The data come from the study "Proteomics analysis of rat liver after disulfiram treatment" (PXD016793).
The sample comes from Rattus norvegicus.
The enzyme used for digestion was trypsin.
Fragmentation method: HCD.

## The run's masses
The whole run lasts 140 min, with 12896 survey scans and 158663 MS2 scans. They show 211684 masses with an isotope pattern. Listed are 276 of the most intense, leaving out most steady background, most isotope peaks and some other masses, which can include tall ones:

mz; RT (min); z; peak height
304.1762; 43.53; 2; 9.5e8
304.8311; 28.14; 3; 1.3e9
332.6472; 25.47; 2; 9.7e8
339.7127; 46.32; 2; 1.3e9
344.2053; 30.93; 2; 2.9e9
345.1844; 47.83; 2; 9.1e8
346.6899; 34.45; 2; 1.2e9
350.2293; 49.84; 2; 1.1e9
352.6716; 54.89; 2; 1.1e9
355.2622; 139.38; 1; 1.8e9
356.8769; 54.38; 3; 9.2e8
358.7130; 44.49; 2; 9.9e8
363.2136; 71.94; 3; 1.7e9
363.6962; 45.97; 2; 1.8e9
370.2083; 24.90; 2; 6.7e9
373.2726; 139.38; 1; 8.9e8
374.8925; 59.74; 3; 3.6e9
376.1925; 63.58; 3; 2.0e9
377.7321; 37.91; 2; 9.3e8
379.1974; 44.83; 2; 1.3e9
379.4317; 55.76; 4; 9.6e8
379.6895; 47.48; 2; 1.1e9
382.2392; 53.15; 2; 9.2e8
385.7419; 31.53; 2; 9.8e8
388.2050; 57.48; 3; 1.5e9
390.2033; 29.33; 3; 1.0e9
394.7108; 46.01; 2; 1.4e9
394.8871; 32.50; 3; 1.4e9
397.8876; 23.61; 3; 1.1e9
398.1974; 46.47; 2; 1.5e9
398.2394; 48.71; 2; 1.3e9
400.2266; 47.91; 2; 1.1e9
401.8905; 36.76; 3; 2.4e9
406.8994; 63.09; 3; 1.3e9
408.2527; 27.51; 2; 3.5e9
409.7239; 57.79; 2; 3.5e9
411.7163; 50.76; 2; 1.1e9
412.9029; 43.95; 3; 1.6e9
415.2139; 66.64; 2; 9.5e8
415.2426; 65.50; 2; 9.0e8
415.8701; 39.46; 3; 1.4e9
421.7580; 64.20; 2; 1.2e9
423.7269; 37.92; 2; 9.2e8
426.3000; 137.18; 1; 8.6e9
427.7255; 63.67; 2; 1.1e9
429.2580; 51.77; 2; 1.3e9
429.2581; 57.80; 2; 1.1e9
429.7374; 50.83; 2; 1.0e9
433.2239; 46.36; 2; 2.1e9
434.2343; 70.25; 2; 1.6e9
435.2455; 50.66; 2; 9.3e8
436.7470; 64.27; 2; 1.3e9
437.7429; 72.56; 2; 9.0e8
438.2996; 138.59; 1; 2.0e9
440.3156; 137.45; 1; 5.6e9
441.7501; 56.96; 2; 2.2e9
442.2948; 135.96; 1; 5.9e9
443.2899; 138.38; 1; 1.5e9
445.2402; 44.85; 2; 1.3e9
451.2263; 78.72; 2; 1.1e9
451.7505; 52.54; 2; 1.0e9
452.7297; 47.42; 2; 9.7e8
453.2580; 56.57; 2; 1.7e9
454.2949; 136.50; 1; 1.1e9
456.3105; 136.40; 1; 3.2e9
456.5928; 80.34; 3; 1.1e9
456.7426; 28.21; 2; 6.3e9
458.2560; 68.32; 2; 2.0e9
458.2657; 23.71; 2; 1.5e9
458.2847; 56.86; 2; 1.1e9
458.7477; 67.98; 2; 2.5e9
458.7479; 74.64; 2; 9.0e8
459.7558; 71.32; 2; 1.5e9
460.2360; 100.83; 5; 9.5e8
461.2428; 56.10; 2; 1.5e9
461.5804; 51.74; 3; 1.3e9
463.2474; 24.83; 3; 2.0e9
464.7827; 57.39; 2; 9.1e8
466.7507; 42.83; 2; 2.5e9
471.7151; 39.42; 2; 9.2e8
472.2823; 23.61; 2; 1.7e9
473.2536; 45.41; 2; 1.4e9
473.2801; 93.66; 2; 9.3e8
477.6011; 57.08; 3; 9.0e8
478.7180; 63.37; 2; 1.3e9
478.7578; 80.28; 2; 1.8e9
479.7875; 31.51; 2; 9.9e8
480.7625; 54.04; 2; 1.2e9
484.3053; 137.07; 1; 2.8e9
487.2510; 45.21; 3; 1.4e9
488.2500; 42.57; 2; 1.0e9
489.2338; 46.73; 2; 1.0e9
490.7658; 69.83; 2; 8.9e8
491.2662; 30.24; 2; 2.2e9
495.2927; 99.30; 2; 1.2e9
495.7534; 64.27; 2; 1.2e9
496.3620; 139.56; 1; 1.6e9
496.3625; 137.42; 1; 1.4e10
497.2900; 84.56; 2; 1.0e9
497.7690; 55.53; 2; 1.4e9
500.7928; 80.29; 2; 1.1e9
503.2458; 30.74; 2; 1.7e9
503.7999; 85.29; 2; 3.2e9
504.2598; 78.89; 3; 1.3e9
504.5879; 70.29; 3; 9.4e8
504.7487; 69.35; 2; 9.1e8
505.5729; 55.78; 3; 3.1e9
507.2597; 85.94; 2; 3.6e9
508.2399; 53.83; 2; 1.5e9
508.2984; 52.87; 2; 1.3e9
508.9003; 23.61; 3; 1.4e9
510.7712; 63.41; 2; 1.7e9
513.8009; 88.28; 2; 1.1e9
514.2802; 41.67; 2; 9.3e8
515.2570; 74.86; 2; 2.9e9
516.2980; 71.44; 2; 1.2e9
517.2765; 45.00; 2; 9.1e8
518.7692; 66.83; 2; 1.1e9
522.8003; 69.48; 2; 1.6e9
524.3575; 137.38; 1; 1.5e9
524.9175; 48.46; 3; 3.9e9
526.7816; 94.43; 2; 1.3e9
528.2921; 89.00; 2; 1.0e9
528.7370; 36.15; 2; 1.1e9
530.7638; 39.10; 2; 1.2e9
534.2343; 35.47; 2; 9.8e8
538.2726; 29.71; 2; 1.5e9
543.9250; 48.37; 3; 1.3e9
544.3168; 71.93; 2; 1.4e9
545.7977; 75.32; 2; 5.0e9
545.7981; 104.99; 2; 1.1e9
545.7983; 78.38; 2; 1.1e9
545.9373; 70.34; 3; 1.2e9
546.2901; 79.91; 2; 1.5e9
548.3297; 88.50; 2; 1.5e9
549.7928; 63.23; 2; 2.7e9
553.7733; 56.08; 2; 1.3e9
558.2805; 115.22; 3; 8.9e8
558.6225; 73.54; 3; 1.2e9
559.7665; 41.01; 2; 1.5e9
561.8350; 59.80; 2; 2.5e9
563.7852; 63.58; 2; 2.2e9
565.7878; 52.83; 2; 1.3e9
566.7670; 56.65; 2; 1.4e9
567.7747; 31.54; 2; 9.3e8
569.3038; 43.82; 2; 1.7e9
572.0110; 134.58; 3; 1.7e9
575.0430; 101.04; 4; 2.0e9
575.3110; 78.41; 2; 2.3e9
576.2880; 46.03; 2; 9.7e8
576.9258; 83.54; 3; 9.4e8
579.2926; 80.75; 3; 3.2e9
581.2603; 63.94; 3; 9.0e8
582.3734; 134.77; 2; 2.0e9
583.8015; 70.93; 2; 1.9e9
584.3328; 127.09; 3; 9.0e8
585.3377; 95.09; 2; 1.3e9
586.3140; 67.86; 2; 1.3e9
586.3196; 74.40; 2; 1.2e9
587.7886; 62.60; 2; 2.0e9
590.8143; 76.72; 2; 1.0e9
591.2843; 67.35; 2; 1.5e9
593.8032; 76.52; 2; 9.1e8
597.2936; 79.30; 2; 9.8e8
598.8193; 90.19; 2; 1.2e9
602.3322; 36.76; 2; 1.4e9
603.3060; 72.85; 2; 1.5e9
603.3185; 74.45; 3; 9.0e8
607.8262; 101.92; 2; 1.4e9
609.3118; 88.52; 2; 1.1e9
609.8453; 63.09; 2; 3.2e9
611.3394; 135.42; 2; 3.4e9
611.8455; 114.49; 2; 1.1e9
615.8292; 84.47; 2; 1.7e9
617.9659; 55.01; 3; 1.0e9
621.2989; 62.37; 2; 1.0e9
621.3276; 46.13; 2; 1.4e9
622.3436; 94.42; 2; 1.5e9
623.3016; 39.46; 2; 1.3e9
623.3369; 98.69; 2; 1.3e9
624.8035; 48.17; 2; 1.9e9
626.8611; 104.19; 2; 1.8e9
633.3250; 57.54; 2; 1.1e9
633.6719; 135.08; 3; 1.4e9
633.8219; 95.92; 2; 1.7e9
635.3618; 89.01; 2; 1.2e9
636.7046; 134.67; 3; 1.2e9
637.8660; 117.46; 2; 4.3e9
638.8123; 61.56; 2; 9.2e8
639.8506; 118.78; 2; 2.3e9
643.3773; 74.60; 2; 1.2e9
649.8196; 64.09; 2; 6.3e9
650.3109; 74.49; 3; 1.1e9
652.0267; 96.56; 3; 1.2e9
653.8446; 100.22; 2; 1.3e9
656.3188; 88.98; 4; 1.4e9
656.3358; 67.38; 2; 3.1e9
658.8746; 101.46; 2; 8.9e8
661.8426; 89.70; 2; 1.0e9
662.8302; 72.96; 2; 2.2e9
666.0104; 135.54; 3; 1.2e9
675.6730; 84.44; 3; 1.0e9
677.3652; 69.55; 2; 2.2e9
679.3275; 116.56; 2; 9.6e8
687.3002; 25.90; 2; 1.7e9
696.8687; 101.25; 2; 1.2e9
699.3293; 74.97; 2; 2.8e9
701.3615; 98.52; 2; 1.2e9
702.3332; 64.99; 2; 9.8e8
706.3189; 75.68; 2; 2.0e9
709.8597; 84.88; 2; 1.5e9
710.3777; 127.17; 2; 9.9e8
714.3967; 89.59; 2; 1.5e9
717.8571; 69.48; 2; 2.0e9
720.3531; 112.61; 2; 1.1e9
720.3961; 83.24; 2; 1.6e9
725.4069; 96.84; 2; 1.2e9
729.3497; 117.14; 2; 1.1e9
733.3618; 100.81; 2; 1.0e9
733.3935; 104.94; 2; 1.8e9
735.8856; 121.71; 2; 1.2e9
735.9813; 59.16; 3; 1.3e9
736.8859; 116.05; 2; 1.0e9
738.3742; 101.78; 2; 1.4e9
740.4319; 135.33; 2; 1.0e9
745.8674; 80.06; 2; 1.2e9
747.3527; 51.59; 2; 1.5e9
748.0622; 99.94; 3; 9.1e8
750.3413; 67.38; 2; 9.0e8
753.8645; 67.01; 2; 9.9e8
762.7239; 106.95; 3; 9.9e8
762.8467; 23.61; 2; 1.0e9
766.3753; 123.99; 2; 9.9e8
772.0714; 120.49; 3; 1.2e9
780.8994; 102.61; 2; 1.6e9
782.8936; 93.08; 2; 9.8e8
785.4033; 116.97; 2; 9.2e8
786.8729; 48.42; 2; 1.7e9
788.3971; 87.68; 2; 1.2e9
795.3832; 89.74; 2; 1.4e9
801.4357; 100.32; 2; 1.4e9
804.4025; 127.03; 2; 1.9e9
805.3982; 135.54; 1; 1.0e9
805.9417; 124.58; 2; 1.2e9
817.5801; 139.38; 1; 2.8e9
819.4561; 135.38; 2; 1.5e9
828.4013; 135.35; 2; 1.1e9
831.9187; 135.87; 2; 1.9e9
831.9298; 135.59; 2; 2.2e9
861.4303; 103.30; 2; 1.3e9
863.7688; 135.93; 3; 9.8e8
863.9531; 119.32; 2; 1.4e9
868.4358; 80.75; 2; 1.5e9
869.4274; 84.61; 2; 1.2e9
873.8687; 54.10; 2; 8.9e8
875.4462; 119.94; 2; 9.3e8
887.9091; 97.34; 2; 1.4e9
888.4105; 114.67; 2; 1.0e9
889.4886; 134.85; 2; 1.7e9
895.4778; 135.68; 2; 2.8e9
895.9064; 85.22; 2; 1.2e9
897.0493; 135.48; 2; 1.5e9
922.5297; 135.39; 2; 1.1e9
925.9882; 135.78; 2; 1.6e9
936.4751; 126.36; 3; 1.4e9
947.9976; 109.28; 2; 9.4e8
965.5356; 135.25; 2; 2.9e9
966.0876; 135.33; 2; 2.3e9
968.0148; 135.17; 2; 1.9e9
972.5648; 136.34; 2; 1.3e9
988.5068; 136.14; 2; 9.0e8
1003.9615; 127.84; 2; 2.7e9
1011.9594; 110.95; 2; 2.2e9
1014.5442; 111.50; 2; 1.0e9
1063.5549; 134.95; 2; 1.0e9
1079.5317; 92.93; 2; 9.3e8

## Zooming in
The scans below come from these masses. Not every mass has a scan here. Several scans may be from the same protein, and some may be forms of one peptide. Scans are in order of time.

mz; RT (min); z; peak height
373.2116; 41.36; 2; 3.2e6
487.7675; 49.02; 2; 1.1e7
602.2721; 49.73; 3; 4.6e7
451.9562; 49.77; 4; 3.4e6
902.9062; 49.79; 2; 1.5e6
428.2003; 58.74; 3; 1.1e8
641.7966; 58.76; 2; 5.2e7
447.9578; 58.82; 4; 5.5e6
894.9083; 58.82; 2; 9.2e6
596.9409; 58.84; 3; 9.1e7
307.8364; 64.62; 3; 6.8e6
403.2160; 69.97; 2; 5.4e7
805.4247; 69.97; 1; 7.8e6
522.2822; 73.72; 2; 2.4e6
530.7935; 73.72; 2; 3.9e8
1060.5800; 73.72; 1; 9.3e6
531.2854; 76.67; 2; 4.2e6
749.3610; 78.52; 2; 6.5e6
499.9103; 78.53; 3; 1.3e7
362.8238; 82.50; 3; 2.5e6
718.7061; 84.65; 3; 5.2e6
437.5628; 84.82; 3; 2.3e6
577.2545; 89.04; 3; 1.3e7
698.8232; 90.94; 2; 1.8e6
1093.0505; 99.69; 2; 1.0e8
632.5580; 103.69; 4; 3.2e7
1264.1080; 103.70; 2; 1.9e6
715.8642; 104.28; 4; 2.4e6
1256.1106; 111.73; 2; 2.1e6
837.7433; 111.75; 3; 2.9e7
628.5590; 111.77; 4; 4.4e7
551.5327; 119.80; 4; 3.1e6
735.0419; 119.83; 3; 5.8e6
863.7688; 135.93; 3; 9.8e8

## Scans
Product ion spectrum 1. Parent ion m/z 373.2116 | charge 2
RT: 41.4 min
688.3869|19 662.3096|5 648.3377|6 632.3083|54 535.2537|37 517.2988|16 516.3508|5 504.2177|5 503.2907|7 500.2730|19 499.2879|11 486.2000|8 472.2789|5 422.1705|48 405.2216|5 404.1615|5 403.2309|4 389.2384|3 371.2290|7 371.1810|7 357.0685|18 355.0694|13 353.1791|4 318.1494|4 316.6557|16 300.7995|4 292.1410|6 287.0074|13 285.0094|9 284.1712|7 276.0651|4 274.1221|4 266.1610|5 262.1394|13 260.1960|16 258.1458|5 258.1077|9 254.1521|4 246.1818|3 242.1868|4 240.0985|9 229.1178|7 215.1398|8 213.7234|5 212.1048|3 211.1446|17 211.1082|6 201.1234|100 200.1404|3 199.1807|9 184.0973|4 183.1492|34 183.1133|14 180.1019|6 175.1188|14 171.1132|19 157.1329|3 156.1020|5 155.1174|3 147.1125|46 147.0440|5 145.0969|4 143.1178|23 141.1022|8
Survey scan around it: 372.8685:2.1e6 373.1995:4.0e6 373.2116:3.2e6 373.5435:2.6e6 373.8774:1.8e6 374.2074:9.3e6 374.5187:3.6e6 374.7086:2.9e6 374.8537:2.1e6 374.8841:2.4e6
Call: unidentified

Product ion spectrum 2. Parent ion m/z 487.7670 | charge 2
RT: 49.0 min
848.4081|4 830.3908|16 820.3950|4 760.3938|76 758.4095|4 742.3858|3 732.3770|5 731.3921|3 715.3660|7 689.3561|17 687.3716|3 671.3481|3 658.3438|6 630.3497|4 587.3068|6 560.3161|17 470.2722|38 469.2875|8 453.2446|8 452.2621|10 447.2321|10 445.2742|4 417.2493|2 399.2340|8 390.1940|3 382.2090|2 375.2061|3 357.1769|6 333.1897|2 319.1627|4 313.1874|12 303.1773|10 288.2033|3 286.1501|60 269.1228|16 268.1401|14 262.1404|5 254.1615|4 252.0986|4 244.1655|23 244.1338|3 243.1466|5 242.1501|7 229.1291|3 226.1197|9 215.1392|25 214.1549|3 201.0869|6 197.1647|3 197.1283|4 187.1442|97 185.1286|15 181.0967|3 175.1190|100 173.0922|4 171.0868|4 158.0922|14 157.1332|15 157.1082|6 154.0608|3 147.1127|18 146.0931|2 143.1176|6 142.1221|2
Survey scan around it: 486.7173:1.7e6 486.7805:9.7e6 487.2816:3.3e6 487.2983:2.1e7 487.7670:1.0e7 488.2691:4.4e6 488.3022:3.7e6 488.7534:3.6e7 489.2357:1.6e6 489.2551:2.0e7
Call: TLAEINASR (very high, 99%)
From: Cytoplasmic dynein 1 intermediate chain 2 (Dync1i2, Q62871)
Ion assignments: 175.12 -> y1; 187.14 -> a2; 760.39 -> y7; 215.14 -> b2; 560.32 -> y5; 689.36 -> y6; 185.13 -> internal LA; 157.13 -> internal LA-CO; 158.09 -> y1-NH3; 447.23 -> y4; 357.18 -> internal EIN; 157.11 -> y1-H2O; 201.09 -> internal AE; 197.13 -> b2-H2O; 173.09 -> internal AE-CO; 671.35 -> y6-H2O; 742.39 -> y7-H2O; 333.19 -> y3
Probable co-eluting peptide: RPWFAGDK/2 at m/z 488.75, with 147.11 -> y1; 254.16 -> b2; 262.14 -> y2; 319.16 -> y3; 587.31 -> b4; 658.34 -> b5; 715.37 -> b6; 820.40 -> y7; 830.39 -> b7

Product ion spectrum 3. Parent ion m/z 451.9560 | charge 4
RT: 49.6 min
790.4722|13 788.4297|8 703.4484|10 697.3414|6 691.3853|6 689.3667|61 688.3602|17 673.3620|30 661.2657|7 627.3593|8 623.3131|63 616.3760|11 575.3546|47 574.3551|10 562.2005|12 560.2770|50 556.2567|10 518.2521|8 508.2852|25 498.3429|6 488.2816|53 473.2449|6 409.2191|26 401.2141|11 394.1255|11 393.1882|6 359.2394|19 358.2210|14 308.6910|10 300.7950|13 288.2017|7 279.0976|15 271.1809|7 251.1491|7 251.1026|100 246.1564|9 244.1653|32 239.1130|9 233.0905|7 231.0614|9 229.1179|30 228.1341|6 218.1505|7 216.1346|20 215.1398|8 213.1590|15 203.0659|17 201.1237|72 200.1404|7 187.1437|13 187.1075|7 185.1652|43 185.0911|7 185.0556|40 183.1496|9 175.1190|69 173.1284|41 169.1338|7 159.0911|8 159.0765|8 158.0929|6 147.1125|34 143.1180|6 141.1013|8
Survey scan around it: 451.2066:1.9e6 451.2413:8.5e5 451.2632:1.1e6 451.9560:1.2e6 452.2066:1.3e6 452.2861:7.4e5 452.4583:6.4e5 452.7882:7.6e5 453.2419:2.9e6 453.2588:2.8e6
Call: DDTM[Oxidation]HETEDVKEAIR (very high, 99%)
From: Cytochrome b-c1 complex subunit 7 (Uqcrb, K3W4V0)
Ion assignments: 175.12 -> y1; 488.28 -> y4; 359.24 -> y3; 203.07 -> a2; 358.22 -> y6^2+; 616.38 -> y5; 308.69 -> y5^2+; 231.06 -> b2; 288.20 -> y2; 271.18 -> y2-NH3; 158.09 -> y1-NH3

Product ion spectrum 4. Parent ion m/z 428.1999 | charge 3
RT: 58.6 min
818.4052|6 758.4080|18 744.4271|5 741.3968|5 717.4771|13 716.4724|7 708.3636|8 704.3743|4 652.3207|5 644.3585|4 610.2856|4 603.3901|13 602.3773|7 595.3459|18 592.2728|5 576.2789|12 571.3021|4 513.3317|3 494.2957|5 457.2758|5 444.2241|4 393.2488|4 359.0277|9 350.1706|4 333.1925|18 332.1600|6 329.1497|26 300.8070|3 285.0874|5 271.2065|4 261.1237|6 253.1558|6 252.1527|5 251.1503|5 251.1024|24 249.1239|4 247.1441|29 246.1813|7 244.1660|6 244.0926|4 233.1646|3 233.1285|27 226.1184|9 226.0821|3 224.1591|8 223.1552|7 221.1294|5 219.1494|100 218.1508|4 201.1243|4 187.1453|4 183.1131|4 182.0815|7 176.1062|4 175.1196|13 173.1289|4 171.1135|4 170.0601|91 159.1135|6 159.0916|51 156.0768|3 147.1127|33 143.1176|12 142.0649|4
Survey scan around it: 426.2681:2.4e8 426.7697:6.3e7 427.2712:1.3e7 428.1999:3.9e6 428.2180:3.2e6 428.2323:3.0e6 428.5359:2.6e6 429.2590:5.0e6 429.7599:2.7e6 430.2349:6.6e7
Call: WDYNKNEWK (very high, 99%)
From: Cytochrome c oxidase subunit 4 isoform 1, mitochondrial (Cox4i1, P10888)
Ion assignments: 159.09 -> imm(W); 147.11 -> y1; 333.19 -> y2; 576.28 -> y4; 444.22 -> y3-H2O; 704.37 -> y5

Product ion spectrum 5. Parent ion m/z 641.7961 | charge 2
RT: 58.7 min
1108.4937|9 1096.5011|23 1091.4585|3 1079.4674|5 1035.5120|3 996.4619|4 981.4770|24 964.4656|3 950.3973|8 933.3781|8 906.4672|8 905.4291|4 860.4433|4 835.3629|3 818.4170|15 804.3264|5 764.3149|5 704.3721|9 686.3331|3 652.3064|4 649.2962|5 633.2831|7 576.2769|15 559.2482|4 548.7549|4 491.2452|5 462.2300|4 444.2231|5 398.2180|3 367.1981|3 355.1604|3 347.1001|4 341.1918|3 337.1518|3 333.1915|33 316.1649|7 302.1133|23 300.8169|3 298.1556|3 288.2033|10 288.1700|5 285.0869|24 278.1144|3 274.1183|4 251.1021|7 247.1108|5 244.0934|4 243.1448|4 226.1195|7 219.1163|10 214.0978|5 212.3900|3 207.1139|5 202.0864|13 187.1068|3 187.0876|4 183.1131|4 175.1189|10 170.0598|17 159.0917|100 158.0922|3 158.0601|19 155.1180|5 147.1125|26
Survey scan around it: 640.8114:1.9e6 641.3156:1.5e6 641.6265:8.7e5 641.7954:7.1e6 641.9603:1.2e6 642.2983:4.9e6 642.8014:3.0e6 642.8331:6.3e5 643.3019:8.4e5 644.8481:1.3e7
Same neutral mass as scan 4, at another charge and at about the same time. Shared peaks include scan 4's y1, y2, y4 and y5.
Call: WDYNKNEWK (very high, 99%)
From: Cytochrome c oxidase subunit 4 isoform 1, mitochondrial (Cox4i1, P10888)
Ion assignments: 159.09 -> imm(W); 333.19 -> y2; 147.11 -> y1; 981.48 -> y7; 1096.50 -> y8; 302.11 -> b2; 576.28 -> y4; 818.42 -> y6; 704.37 -> y5; 933.38 -> b7-NH3; 950.40 -> b7; 633.28 -> precursor-NH3^2+; 316.16 -> y2-NH3; 804.33 -> b6-NH3; 491.25 -> y7^2+; 444.22 -> y3-H2O; 1079.47 -> y8-NH3; 243.14 -> internal NK; 462.23 -> y3; 244.09 -> internal NE; 559.25 -> y4-NH3; 548.75 -> y8^2+; 274.12 -> a2; 278.11 -> internal YN

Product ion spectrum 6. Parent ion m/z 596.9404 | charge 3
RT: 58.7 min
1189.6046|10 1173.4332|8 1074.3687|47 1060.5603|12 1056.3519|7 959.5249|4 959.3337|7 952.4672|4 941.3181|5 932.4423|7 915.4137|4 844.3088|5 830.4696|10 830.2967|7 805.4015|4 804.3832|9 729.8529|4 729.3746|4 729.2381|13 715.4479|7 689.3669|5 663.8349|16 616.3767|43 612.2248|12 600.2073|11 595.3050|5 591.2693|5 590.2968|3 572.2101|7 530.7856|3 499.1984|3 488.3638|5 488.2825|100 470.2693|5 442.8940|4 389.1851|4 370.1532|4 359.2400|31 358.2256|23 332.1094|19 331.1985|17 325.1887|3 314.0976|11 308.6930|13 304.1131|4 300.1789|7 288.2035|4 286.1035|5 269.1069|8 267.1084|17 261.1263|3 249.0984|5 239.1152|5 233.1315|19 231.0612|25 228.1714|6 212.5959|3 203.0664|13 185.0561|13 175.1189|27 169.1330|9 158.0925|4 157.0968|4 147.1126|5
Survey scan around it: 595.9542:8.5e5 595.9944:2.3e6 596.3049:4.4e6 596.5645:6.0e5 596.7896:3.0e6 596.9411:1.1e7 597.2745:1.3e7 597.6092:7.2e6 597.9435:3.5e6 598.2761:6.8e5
Against scan 3, the neutral mass is about 16.00 Da lighter. Recurring here: that scan's b2, y1, y2, y3, y4, y5, y5^2+ and y6^2+.
Call: DDTMHETEDVKEAIR (very high, 99%)
From: Cytochrome b-c1 complex subunit 7 (Uqcrb, K3W4V0)
Ion assignments: 488.28 -> y4; 1074.37 -> b9; 616.38 -> y5; 359.24 -> y3; 175.12 -> y1; 231.06 -> b2; 358.23 -> y6^2+; 332.11 -> b3; 267.11 -> internal HE; 663.83 -> y11^2+; 308.69 -> y5^2+; 203.07 -> a2; 1060.56 -> y9; 314.10 -> b3-H2O; 600.21 -> b5; 830.47 -> y7; 1189.60 -> y10; 1173.43 -> b10; 269.11 -> internal MH; 715.45 -> y6; 959.33 -> b8; 300.18 -> y5-NH3^2+; 830.30 -> b7; 1056.35 -> b9-H2O; 572.21 -> a5; 228.17 -> internal VK; 595.31 -> y10^2+; 470.27 -> y4-H2O; 239.12 -> internal HE-CO; 591.27 -> precursor-NH3^3+; 249.10 -> internal HE-H2O; 370.15 -> internal TMH; 288.20 -> y2; 158.09 -> y1-NH3; 304.11 -> a3; 959.52 -> y8; 530.79 -> y9^2+; 499.20 -> internal TMHE
Probable co-eluting peptide: M[Oxidation]LQDVQMPSK/2 at m/z 596.79, with 147.11 -> y1; 261.13 -> b2; 331.20 -> y3; 389.19 -> b3; 590.30 -> y5; 689.37 -> y6

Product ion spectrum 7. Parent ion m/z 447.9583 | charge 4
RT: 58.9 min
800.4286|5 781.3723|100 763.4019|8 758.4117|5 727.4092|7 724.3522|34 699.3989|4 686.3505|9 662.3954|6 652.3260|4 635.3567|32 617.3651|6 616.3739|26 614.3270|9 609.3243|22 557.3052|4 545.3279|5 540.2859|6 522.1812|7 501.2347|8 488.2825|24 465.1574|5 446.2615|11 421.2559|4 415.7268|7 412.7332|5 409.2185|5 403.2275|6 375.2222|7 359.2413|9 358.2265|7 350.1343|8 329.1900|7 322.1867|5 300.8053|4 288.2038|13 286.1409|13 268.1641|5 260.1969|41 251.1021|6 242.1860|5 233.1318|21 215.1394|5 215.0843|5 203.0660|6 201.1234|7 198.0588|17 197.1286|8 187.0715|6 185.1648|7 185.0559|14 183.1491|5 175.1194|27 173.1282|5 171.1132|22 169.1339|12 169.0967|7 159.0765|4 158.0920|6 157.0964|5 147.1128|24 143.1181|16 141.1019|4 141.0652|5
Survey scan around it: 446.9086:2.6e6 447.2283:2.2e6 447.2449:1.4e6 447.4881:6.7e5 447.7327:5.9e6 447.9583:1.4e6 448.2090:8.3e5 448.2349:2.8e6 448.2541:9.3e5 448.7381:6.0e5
Same neutral mass as scan 6, in a different charge state and at about the same time. The peaks in common include that scan's y1, y2, y3, y4, y5 and y6^2+.
Call: DDTMHETEDVKEAIR (high, 90%)
From: Cytochrome b-c1 complex subunit 7 (Uqcrb, K3W4V0)
Ion assignments: 175.12 -> y1; 616.37 -> y5; 488.28 -> y4; 288.20 -> y2; 359.24 -> y3; 358.23 -> y6^2+; 158.09 -> y1-NH3; 203.07 -> a2

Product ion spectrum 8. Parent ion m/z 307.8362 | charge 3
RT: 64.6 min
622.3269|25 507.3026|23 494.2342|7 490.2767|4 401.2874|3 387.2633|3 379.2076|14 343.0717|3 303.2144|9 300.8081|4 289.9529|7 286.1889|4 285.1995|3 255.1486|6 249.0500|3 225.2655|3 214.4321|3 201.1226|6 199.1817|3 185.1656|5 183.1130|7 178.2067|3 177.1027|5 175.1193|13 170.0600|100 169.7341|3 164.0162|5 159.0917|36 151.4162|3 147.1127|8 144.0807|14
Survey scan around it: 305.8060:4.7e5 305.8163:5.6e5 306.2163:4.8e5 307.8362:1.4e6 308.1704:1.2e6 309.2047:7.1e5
Call: WLDGFRK (high, 85%)
From: Cytochrome b-c1 complex subunit 7 (Uqcrb, K3W4V0)
Ion assignments: 159.09 -> imm(W); 622.33 -> y5; 507.30 -> y4; 303.21 -> y2; 147.11 -> y1; 286.19 -> y2-NH3; 490.28 -> y4-NH3

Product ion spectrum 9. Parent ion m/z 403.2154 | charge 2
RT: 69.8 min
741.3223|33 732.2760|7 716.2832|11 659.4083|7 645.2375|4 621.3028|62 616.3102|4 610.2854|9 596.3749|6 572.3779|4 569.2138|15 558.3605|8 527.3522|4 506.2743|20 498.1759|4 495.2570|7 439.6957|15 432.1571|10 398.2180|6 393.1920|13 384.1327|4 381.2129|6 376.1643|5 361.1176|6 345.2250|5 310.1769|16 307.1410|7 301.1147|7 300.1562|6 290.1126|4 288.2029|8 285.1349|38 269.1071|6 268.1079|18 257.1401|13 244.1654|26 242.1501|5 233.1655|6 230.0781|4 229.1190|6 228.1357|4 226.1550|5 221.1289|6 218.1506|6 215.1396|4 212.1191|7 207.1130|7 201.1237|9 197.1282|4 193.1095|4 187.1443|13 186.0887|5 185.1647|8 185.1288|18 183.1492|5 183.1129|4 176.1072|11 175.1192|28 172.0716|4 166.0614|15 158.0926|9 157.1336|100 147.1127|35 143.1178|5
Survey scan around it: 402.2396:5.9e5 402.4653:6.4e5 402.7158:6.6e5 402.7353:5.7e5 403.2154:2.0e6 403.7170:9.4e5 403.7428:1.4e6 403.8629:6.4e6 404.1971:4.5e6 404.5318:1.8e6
Call: ALDLSMR (high, 95%)
From: Cytochrome b-c1 complex subunit 7 (Uqcrb, K3W4V0)
Ion assignments: 157.13 -> a2; 621.30 -> y5; 175.12 -> y1; 506.27 -> y4; 185.13 -> b2; 393.19 -> y3; 158.09 -> y1-NH3; 300.16 -> b3; 376.16 -> y3-NH3
Probable co-eluting peptide: ALFHMDNAYK/3 at m/z 403.86, with 147.11 -> y1; 310.18 -> y2; 381.21 -> y3; 495.26 -> y4; 610.29 -> y5; 741.32 -> y6

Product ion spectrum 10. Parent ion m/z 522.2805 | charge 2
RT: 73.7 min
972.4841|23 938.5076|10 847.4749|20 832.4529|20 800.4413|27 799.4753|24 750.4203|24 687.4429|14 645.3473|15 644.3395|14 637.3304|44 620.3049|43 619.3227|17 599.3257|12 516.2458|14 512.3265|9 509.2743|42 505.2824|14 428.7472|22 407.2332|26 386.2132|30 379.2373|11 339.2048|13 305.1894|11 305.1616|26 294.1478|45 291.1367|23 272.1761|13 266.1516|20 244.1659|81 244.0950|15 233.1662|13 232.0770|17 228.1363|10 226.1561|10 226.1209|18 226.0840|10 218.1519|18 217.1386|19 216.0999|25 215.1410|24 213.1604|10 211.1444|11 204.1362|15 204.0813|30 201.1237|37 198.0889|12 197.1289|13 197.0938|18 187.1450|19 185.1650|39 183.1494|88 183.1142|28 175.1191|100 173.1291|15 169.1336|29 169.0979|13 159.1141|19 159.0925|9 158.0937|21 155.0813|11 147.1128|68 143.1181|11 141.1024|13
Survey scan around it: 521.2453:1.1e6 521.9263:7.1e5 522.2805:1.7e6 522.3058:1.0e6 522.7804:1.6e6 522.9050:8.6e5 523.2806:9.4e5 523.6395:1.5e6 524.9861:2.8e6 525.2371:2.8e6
Call: VN[Ammonia-loss]PIQGFSAK (moderate, 75%)
From: Cytochrome c oxidase subunit 4 isoform 1, mitochondrial (Cox4i1, P10888), if the peptide is right
Ion assignments: 147.11 -> y1; 294.15 -> b3; 637.33 -> y6; 620.30 -> y6-NH3; 509.27 -> y5; 201.12 -> y2-NH3; 407.23 -> b4; 750.42 -> y7; 266.15 -> a3; 847.47 -> y8; 197.09 -> b2; 218.15 -> y2; 619.32 -> y6-H2O; 169.10 -> a2; 339.20 -> internal PIQ; 379.24 -> a4

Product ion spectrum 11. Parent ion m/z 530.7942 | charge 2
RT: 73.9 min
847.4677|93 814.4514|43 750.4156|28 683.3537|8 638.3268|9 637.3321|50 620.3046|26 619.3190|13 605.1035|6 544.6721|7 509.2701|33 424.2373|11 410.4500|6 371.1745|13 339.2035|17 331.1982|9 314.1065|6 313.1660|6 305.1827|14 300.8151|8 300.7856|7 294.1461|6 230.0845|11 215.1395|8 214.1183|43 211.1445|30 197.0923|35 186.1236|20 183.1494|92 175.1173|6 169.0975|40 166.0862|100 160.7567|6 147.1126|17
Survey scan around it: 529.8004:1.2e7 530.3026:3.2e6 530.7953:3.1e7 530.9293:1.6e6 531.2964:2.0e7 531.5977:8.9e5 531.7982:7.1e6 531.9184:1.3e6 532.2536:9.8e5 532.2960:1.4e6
Call: VNPIQGFSAK (very high, 99%)
From: Cytochrome c oxidase subunit 4 isoform 1, mitochondrial (Cox4i1, P10888)
Ion assignments: 847.47 -> y8; 183.15 -> internal PI-CO; 637.33 -> y6; 214.12 -> b2; 197.09 -> b2-NH3; 509.27 -> y5; 211.14 -> internal PI; 750.42 -> y7; 620.30 -> y6-NH3; 186.12 -> a2; 147.11 -> y1; 339.20 -> internal PIQ; 305.18 -> y3; 619.32 -> y6-H2O; 424.24 -> y8^2+; 294.15 -> b3-NH3

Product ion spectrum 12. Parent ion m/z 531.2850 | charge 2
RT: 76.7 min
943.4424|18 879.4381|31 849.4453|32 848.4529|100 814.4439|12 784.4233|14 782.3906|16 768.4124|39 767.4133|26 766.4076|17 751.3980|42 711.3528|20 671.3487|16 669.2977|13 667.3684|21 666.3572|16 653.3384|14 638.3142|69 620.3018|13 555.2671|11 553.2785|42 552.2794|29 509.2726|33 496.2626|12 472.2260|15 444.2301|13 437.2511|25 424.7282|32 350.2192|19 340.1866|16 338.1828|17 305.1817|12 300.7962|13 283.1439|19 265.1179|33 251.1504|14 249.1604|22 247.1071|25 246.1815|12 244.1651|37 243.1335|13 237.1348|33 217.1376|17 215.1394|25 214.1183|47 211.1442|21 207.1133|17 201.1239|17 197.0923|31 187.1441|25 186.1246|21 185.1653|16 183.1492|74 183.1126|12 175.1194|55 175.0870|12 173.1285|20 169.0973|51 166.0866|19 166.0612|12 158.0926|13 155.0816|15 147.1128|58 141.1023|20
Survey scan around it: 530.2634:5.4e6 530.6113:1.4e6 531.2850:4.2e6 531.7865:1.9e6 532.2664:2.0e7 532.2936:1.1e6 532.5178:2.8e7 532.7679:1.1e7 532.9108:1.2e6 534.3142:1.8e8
Against scan 11, the neutral mass is about 0.98 Da heavier. Recurring here: that scan's b2, y1, y3 and y5. Moved by the same mass, divided by the ion's charge: scan 11's y6 to 638.31, y7 to 751.40, y8 to 848.45, y8^2+ to 424.73.
Call: VNPIQ[Deamidated]GFSAK (very high, 99%)
From: Cytochrome c oxidase subunit 4 isoform 1, mitochondrial (Cox4i1, P10888)
Ion assignments: 848.45 -> y8; 638.31 -> y6; 147.11 -> y1; 214.12 -> b2; 751.40 -> y7; 509.27 -> y5; 424.73 -> y8^2+; 197.09 -> b2-NH3; 186.12 -> a2; 201.12 -> y2-NH3; 340.19 -> internal PIQ[Deamidated]; 620.30 -> y6-H2O; 305.18 -> y3

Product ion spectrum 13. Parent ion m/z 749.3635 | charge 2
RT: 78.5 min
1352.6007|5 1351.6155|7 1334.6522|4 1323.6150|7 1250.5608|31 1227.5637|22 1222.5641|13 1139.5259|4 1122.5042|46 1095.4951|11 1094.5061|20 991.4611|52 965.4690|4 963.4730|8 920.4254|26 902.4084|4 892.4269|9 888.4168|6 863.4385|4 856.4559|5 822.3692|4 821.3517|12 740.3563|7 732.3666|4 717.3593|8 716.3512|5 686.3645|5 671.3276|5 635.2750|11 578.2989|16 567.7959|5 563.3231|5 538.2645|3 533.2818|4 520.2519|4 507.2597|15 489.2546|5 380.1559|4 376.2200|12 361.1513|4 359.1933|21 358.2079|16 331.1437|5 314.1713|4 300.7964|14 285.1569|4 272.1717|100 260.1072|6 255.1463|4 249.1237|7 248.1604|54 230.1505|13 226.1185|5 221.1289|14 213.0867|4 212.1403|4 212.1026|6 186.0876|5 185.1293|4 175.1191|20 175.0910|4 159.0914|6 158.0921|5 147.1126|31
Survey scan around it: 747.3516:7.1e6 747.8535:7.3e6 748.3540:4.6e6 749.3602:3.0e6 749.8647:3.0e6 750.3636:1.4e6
Call: TFDRDWVAMQTK (very high, 99%)
From: Cytochrome c oxidase subunit 4 isoform 1, mitochondrial (Cox4i1, P10888)
Ion assignments: 248.16 -> y2; 991.46 -> b8; 1122.50 -> b9; 1250.56 -> b10; 147.11 -> y1; 920.43 -> b7; 359.19 -> y3-NH3; 1094.51 -> a9; 578.30 -> y5; 358.21 -> y3-H2O; 507.26 -> y4; 221.13 -> a2; 1222.56 -> a10; 230.15 -> y2-H2O; 376.22 -> y3; 821.35 -> b6; 635.28 -> b5; 892.43 -> a7; 963.47 -> a8; 1351.62 -> b11; 249.12 -> b2; 740.36 -> precursor-H2O^2+; 1323.62 -> a11; 260.11 -> internal MQ; 159.09 -> imm(W); 489.25 -> y4-H2O; 567.80 -> y9^2+; 331.14 -> internal AMQ; 863.44 -> y7; 520.25 -> b4; 902.41 -> b7-H2O; 361.15 -> internal MQT

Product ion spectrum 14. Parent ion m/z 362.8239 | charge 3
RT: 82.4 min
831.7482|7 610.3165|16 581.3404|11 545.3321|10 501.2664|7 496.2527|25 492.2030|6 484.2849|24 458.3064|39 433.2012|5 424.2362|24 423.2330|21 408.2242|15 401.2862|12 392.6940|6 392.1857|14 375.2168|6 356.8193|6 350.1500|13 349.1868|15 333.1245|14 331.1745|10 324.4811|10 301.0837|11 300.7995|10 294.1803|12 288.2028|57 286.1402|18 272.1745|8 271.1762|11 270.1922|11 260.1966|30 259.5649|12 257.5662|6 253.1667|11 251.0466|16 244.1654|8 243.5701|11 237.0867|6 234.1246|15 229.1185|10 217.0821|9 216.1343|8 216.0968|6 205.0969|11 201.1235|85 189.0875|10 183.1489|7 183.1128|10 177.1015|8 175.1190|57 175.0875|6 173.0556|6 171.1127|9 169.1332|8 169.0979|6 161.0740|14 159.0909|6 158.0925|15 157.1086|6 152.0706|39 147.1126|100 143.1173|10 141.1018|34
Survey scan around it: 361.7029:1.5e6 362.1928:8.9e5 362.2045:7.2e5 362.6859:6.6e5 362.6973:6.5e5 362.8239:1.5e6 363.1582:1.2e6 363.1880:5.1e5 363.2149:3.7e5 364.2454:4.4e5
Call: unidentified

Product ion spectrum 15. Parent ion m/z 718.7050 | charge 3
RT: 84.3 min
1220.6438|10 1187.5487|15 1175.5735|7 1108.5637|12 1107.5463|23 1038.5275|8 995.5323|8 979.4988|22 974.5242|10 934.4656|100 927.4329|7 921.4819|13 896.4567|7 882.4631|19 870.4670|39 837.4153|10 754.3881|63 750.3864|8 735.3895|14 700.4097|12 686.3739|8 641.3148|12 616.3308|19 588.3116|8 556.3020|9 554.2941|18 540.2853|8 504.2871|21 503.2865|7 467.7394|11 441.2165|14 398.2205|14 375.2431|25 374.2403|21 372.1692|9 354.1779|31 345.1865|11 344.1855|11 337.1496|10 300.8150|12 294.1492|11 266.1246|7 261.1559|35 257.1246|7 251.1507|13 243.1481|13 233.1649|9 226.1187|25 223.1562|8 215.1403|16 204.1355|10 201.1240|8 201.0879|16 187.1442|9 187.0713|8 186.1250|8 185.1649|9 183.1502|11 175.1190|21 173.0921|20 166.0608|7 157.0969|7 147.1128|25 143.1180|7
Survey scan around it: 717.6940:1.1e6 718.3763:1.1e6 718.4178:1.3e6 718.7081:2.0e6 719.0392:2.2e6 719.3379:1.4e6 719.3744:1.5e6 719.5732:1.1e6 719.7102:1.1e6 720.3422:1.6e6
Call: FSHPTALPQQIPSQQLM[Oxidation]SK (very high, 99%)
From: La ribonucleoprotein 1, translational regulator (Larp1, A0A8I6GJC3)
Ion assignments: 934.47 -> y8; 754.39 -> b7; 870.47 -> y8-CH4SO; 354.18 -> internal PQQ; 147.11 -> y1; 1107.55 -> b10; 979.50 -> b9; 554.29 -> internal PSQQL; 641.31 -> b6; 467.74 -> y8^2+; 837.42 -> y7; 1220.64 -> b11; 372.17 -> b3; 588.31 -> y10^2+; 750.39 -> y6

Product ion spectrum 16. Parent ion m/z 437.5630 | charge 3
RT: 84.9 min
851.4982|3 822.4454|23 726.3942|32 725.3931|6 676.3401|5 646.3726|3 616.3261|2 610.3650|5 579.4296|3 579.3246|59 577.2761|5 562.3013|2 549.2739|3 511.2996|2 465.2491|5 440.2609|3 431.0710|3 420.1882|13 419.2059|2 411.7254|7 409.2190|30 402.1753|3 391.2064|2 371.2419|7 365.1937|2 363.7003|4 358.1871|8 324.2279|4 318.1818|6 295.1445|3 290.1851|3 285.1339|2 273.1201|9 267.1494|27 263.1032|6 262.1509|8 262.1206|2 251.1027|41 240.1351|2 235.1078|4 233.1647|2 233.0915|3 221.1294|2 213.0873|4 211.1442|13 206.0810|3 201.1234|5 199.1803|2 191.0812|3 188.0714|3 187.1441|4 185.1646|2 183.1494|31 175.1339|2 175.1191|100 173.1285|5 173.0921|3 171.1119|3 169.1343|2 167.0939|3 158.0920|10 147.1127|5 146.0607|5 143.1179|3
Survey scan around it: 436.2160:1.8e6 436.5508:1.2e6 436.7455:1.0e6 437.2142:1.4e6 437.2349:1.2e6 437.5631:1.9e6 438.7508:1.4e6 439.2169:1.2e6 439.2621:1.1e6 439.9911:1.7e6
Call: DYPLPDVAH[Carbamidomethyl]VK (moderate, 70%)
From: Cytochrome c oxidase subunit 4 isoform 1, mitochondrial (Cox4i1, P10888), if the peptide is right
Ion assignments: 251.10 -> a2; 822.45 -> y7; 411.73 -> y7^2+; 725.39 -> y6; 610.37 -> y5; 147.11 -> y1; 440.26 -> y3; 511.30 -> y4

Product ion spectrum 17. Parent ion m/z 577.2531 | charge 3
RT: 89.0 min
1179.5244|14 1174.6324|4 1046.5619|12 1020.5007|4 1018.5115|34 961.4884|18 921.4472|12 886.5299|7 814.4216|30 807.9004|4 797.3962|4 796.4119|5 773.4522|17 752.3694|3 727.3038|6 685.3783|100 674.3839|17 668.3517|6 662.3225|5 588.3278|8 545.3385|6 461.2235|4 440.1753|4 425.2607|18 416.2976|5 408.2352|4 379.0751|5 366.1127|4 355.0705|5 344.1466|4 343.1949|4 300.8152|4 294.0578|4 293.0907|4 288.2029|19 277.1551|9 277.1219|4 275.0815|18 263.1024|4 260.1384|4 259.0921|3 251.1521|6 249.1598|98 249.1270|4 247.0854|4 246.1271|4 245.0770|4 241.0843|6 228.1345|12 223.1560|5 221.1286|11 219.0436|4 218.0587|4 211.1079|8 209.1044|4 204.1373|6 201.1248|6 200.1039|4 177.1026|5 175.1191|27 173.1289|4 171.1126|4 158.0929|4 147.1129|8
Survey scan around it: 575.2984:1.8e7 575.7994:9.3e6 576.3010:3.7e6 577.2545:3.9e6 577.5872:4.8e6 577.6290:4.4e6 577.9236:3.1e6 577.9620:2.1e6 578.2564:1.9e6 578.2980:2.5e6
Call: no peptide assigned
A peptide near this m/z would explain some peaks: VQEEAQC[Carbamidomethyl]LVEELRK/3 at m/z 577.63, with 147.11 -> y1; 228.13 -> b2; 416.30 -> y3; 545.34 -> y4; 674.38 -> y5; 773.45 -> y6; 886.53 -> y7; 1046.56 -> y8; 1174.63 -> y9

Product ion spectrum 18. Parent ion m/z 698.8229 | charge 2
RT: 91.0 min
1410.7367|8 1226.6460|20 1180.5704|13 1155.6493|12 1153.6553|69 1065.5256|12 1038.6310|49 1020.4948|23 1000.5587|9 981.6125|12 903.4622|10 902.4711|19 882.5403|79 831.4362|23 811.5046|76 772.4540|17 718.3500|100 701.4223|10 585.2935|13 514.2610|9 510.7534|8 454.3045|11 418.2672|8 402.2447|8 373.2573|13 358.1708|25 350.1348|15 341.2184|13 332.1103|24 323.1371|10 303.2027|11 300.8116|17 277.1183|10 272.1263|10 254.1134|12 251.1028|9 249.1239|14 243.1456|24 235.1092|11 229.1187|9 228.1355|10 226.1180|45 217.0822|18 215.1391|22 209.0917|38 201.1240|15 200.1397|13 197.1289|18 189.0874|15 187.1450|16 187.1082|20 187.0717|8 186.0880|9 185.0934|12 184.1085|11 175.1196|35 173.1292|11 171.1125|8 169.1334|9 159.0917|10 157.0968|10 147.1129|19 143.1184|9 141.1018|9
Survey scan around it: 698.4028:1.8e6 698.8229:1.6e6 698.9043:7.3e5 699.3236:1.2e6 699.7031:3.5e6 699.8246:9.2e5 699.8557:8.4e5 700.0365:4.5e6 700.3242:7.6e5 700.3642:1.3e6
Call: SEDYALPSYVD[Dehydrated]R (low, 60%); SEDYALPS[Dehydrated]YVDR (very low, 25%)
From: Cytochrome c oxidase subunit 4 isoform 1, mitochondrial (Cox4i1, P10888)
Ion assignments (top candidate): 718.35 -> y6; 175.12 -> y1; 332.11 -> b3; 831.44 -> y7; 902.47 -> y8; 217.08 -> b2; 189.09 -> a2; 350.13 -> internal DYA; 1180.57 -> y10; 1065.53 -> y9

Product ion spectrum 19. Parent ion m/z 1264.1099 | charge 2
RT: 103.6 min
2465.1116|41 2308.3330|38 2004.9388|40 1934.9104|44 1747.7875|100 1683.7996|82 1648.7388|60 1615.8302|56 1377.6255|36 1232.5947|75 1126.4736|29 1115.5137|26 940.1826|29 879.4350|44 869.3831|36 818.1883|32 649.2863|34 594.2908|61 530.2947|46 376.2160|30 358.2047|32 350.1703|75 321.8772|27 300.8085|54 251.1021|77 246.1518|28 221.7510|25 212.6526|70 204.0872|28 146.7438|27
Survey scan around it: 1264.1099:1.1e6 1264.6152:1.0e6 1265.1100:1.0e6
Call: SYVYGPIPHTFDRDWVAM[Oxidation]QTK (high, 90%)
From: Cytochrome c oxidase subunit 4 isoform 1, mitochondrial (Cox4i1, P10888)
Ion assignments: 1747.79 -> y14; 251.10 -> b2; 350.17 -> b3; 594.29 -> y5; 1648.74 -> b14; 879.44 -> y7; 2004.94 -> b17; 1377.63 -> b12; 649.29 -> b6-H2O; 358.20 -> y3-H2O; 376.22 -> y3

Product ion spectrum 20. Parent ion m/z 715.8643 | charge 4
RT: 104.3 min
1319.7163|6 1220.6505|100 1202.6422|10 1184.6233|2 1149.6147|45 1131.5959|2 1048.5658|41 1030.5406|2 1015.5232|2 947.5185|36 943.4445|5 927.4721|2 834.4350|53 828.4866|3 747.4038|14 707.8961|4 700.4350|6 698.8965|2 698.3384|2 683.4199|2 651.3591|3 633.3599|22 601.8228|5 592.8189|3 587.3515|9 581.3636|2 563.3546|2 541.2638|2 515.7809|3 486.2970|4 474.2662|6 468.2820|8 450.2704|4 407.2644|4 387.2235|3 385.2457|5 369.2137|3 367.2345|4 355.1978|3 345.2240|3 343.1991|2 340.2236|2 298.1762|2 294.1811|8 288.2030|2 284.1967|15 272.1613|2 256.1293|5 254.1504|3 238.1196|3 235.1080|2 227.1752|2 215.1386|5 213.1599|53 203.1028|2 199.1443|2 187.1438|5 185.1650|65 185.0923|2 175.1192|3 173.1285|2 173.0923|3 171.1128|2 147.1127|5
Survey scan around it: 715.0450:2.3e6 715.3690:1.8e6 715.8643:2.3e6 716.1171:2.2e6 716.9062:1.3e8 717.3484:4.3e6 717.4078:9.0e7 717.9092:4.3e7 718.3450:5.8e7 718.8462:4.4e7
Call: IVEFHHSHIGQTPAESDFQLLEVAR (high, 90%)
From: FERM, ARHGEF and pleckstrin domain-containing protein 1 (Farp1, F1LYQ8)
Ion assignments: 185.17 -> a2; 213.16 -> b2; 587.35 -> y5; 294.18 -> y5^2+; 700.44 -> y6; 474.27 -> y4; 943.44 -> b17^2+; 175.12 -> y1; 828.49 -> y7; 345.22 -> y3

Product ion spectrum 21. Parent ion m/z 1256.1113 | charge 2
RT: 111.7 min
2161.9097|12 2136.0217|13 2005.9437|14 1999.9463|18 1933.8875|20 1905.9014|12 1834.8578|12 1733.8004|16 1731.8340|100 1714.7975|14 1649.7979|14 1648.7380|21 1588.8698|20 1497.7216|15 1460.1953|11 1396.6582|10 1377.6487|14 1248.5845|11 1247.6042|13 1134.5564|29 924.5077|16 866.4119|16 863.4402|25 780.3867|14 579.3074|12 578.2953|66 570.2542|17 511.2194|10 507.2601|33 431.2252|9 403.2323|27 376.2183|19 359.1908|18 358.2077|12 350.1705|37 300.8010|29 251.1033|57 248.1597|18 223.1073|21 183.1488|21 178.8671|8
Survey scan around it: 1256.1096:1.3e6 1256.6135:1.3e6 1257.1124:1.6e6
Relative to scan 19, this peptide measures about 16.00 Da lighter. Shared peaks include scan 19's b2, b3, b12 and y3. Moved by the same mass: that scan's y5 to 578.30, y7 to 863.44.
Call: SYVYGPIPHTFDRDWVAMQTK (very high, 99%)
From: Cytochrome c oxidase subunit 4 isoform 1, mitochondrial (Cox4i1, P10888)
Ion assignments: 1731.83 -> y14; 578.30 -> y5; 251.10 -> b2; 350.17 -> b3; 507.26 -> y4; 1134.56 -> y9; 863.44 -> y7; 223.11 -> a2; 1933.89 -> b16; 376.22 -> y3; 359.19 -> y3-NH3; 248.16 -> y2; 570.25 -> b5; 866.41 -> y14^2+; 1497.72 -> y12; 1714.80 -> y14-NH3; 1377.65 -> b12; 780.39 -> b7; 2136.02 -> b18; 1247.60 -> precursor-NH3^2+; 358.21 -> y3-H2O; 1834.86 -> b15; 1396.66 -> y11; 431.23 -> internal YGPI

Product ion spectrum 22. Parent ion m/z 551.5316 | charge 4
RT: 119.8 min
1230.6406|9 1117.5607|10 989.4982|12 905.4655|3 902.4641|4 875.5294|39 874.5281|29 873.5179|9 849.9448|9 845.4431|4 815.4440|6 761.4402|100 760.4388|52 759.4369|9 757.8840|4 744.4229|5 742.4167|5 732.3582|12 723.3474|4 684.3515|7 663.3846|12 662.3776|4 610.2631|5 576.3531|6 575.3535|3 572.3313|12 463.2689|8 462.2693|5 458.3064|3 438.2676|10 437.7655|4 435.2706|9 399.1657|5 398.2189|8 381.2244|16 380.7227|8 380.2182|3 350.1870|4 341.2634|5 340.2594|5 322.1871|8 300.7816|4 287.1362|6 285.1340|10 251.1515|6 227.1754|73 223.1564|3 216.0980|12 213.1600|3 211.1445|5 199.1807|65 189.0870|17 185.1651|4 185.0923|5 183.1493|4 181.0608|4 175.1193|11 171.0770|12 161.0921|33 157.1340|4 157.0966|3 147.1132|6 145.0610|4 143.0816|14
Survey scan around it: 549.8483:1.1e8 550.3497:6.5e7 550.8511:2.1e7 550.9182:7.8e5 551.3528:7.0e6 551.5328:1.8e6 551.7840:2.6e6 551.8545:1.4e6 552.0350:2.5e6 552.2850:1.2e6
Call: TSTSQAIFHLQSGIC[Carbamidomethyl]HLFR (very high, 99%)
From: Aspartate--tRNA ligase, cytoplasmic (Dars1, P15178)
Ion assignments: 161.09 -> a2; 189.09 -> b2; 171.08 -> b2-H2O; 989.50 -> y8; 732.36 -> y5; 572.33 -> y4; 175.12 -> y1; 1117.56 -> y9; 435.27 -> y3; 849.94 -> y14^2+; 1230.64 -> y10; 398.22 -> internal IFH; 322.19 -> y2; 684.35 -> y11^2+; 287.14 -> internal SQA; 902.46 -> y7; 757.88 -> y12^2+; 845.44 -> y6; 905.47 -> y15-NH3^2+

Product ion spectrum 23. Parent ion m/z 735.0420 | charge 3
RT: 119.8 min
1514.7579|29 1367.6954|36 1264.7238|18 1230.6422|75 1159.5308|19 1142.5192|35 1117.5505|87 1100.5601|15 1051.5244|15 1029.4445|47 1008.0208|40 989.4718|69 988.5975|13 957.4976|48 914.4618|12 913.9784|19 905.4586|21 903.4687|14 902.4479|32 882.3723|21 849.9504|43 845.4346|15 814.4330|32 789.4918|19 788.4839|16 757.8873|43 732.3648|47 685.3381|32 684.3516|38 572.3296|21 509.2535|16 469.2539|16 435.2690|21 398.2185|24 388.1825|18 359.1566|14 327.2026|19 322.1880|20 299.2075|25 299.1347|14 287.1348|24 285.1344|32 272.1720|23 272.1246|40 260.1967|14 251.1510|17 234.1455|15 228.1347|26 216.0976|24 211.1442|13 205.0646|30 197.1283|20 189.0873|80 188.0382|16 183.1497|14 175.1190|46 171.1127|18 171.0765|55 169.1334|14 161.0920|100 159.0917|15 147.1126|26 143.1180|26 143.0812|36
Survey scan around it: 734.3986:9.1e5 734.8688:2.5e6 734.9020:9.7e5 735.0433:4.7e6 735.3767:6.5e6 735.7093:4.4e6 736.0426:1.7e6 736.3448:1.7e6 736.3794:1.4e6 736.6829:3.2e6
The same neutral mass as scan 22, in a different charge state and at about the same time. Recurring here: that scan's y4, y5, y6, y9, y10, y11^2+, y12^2+ and y14^2+.
Call: TSTSQAIFHLQSGIC[Carbamidomethyl]HLFR (very high, 99%)
From: Aspartate--tRNA ligase, cytoplasmic (Dars1, P15178)
Ion assignments: 161.09 -> a2; 1117.55 -> y9; 189.09 -> b2; 1230.64 -> y10; 171.08 -> b2-H2O; 957.50 -> y16^2+; 732.36 -> y5; 175.12 -> y1; 849.95 -> y14^2+; 757.89 -> y12^2+; 272.12 -> b3-H2O; 1008.02 -> y17^2+; 684.35 -> y11^2+; 1367.70 -> y11; 285.13 -> internal FH; 814.43 -> y13^2+; 1514.76 -> y12; 143.12 -> internal GI-CO; 398.22 -> internal IFH; 287.13 -> internal SQA; 216.10 -> internal SQ; 572.33 -> y4; 435.27 -> y3; 905.46 -> y15-NH3^2+; 322.19 -> y2; 913.98 -> y15^2+; 171.11 -> internal GI; 388.18 -> internal TSQA; 251.15 -> internal HL; 469.25 -> internal AIFH; 1051.52 -> y18^2+; 845.43 -> y6; 359.16 -> b4-H2O

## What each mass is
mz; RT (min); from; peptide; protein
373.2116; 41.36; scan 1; unassigned; -
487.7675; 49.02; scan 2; TLAEINASR; Dync1i2
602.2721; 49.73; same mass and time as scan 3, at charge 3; DDTM[Oxidation]HETEDVKEAIR; Uqcrb
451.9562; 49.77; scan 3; DDTM[Oxidation]HETEDVKEAIR; Uqcrb
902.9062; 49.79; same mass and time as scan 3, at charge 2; DDTM[Oxidation]HETEDVKEAIR; Uqcrb
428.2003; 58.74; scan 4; WDYNKNEWK; Cox4i1
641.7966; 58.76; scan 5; WDYNKNEWK; Cox4i1
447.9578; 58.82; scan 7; DDTMHETEDVKEAIR; Uqcrb
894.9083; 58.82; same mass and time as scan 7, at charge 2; DDTMHETEDVKEAIR; Uqcrb
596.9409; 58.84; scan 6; DDTMHETEDVKEAIR; Uqcrb
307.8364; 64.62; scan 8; WLDGFRK; Uqcrb
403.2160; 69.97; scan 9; ALDLSMR; Uqcrb
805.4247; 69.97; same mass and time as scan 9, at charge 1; ALDLSMR; Uqcrb
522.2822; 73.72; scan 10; VN[Ammonia-loss]PIQGFSAK (uncertain); Cox4i1, if the peptide is right
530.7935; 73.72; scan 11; VNPIQGFSAK; Cox4i1
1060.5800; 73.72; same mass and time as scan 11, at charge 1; VNPIQGFSAK; Cox4i1
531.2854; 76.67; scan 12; VNPIQ[Deamidated]GFSAK; Cox4i1
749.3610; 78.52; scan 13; TFDRDWVAMQTK; Cox4i1
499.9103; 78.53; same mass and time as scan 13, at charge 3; TFDRDWVAMQTK; Cox4i1
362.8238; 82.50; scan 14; unassigned; -
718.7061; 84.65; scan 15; FSHPTALPQQIPSQQLM[Oxidation]SK; Larp1
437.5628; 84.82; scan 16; DYPLPDVAH[Carbamidomethyl]VK (uncertain); Cox4i1, if the peptide is right
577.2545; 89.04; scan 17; unassigned; -
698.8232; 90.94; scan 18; SEDYALPSYVD[Dehydrated]R (site uncertain); Cox4i1
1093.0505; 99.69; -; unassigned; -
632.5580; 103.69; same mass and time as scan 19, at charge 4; SYVYGPIPHTFDRDWVAM[Oxidation]QTK; Cox4i1
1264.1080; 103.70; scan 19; SYVYGPIPHTFDRDWVAM[Oxidation]QTK; Cox4i1
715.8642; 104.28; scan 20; IVEFHHSHIGQTPAESDFQLLEVAR; Farp1
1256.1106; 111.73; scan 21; SYVYGPIPHTFDRDWVAMQTK; Cox4i1
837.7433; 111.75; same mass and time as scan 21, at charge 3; SYVYGPIPHTFDRDWVAMQTK; Cox4i1
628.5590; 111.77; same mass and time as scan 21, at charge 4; SYVYGPIPHTFDRDWVAMQTK; Cox4i1
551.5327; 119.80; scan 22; TSTSQAIFHLQSGIC[Carbamidomethyl]HLFR; Dars1
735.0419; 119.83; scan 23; TSTSQAIFHLQSGIC[Carbamidomethyl]HLFR; Dars1
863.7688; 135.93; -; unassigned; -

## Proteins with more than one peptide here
- Scans 3, 6, 7, 8 and 9: 3 peptides of Cytochrome b-c1 complex subunit 7 (Uqcrb, K3W4V0). These scans cover residues 13-19, 35-49 and 66-72 of its 111 residues.
- Scans 4, 5, 11, 12, 13, 18, 19 and 21: 5 peptides of Cytochrome c oxidase subunit 4 isoform 1, mitochondrial (Cox4i1, P10888). These scans cover residues 30-41, 123-143 and 150-168 of its 169 residues. Scans 10 and 16 may belong here too.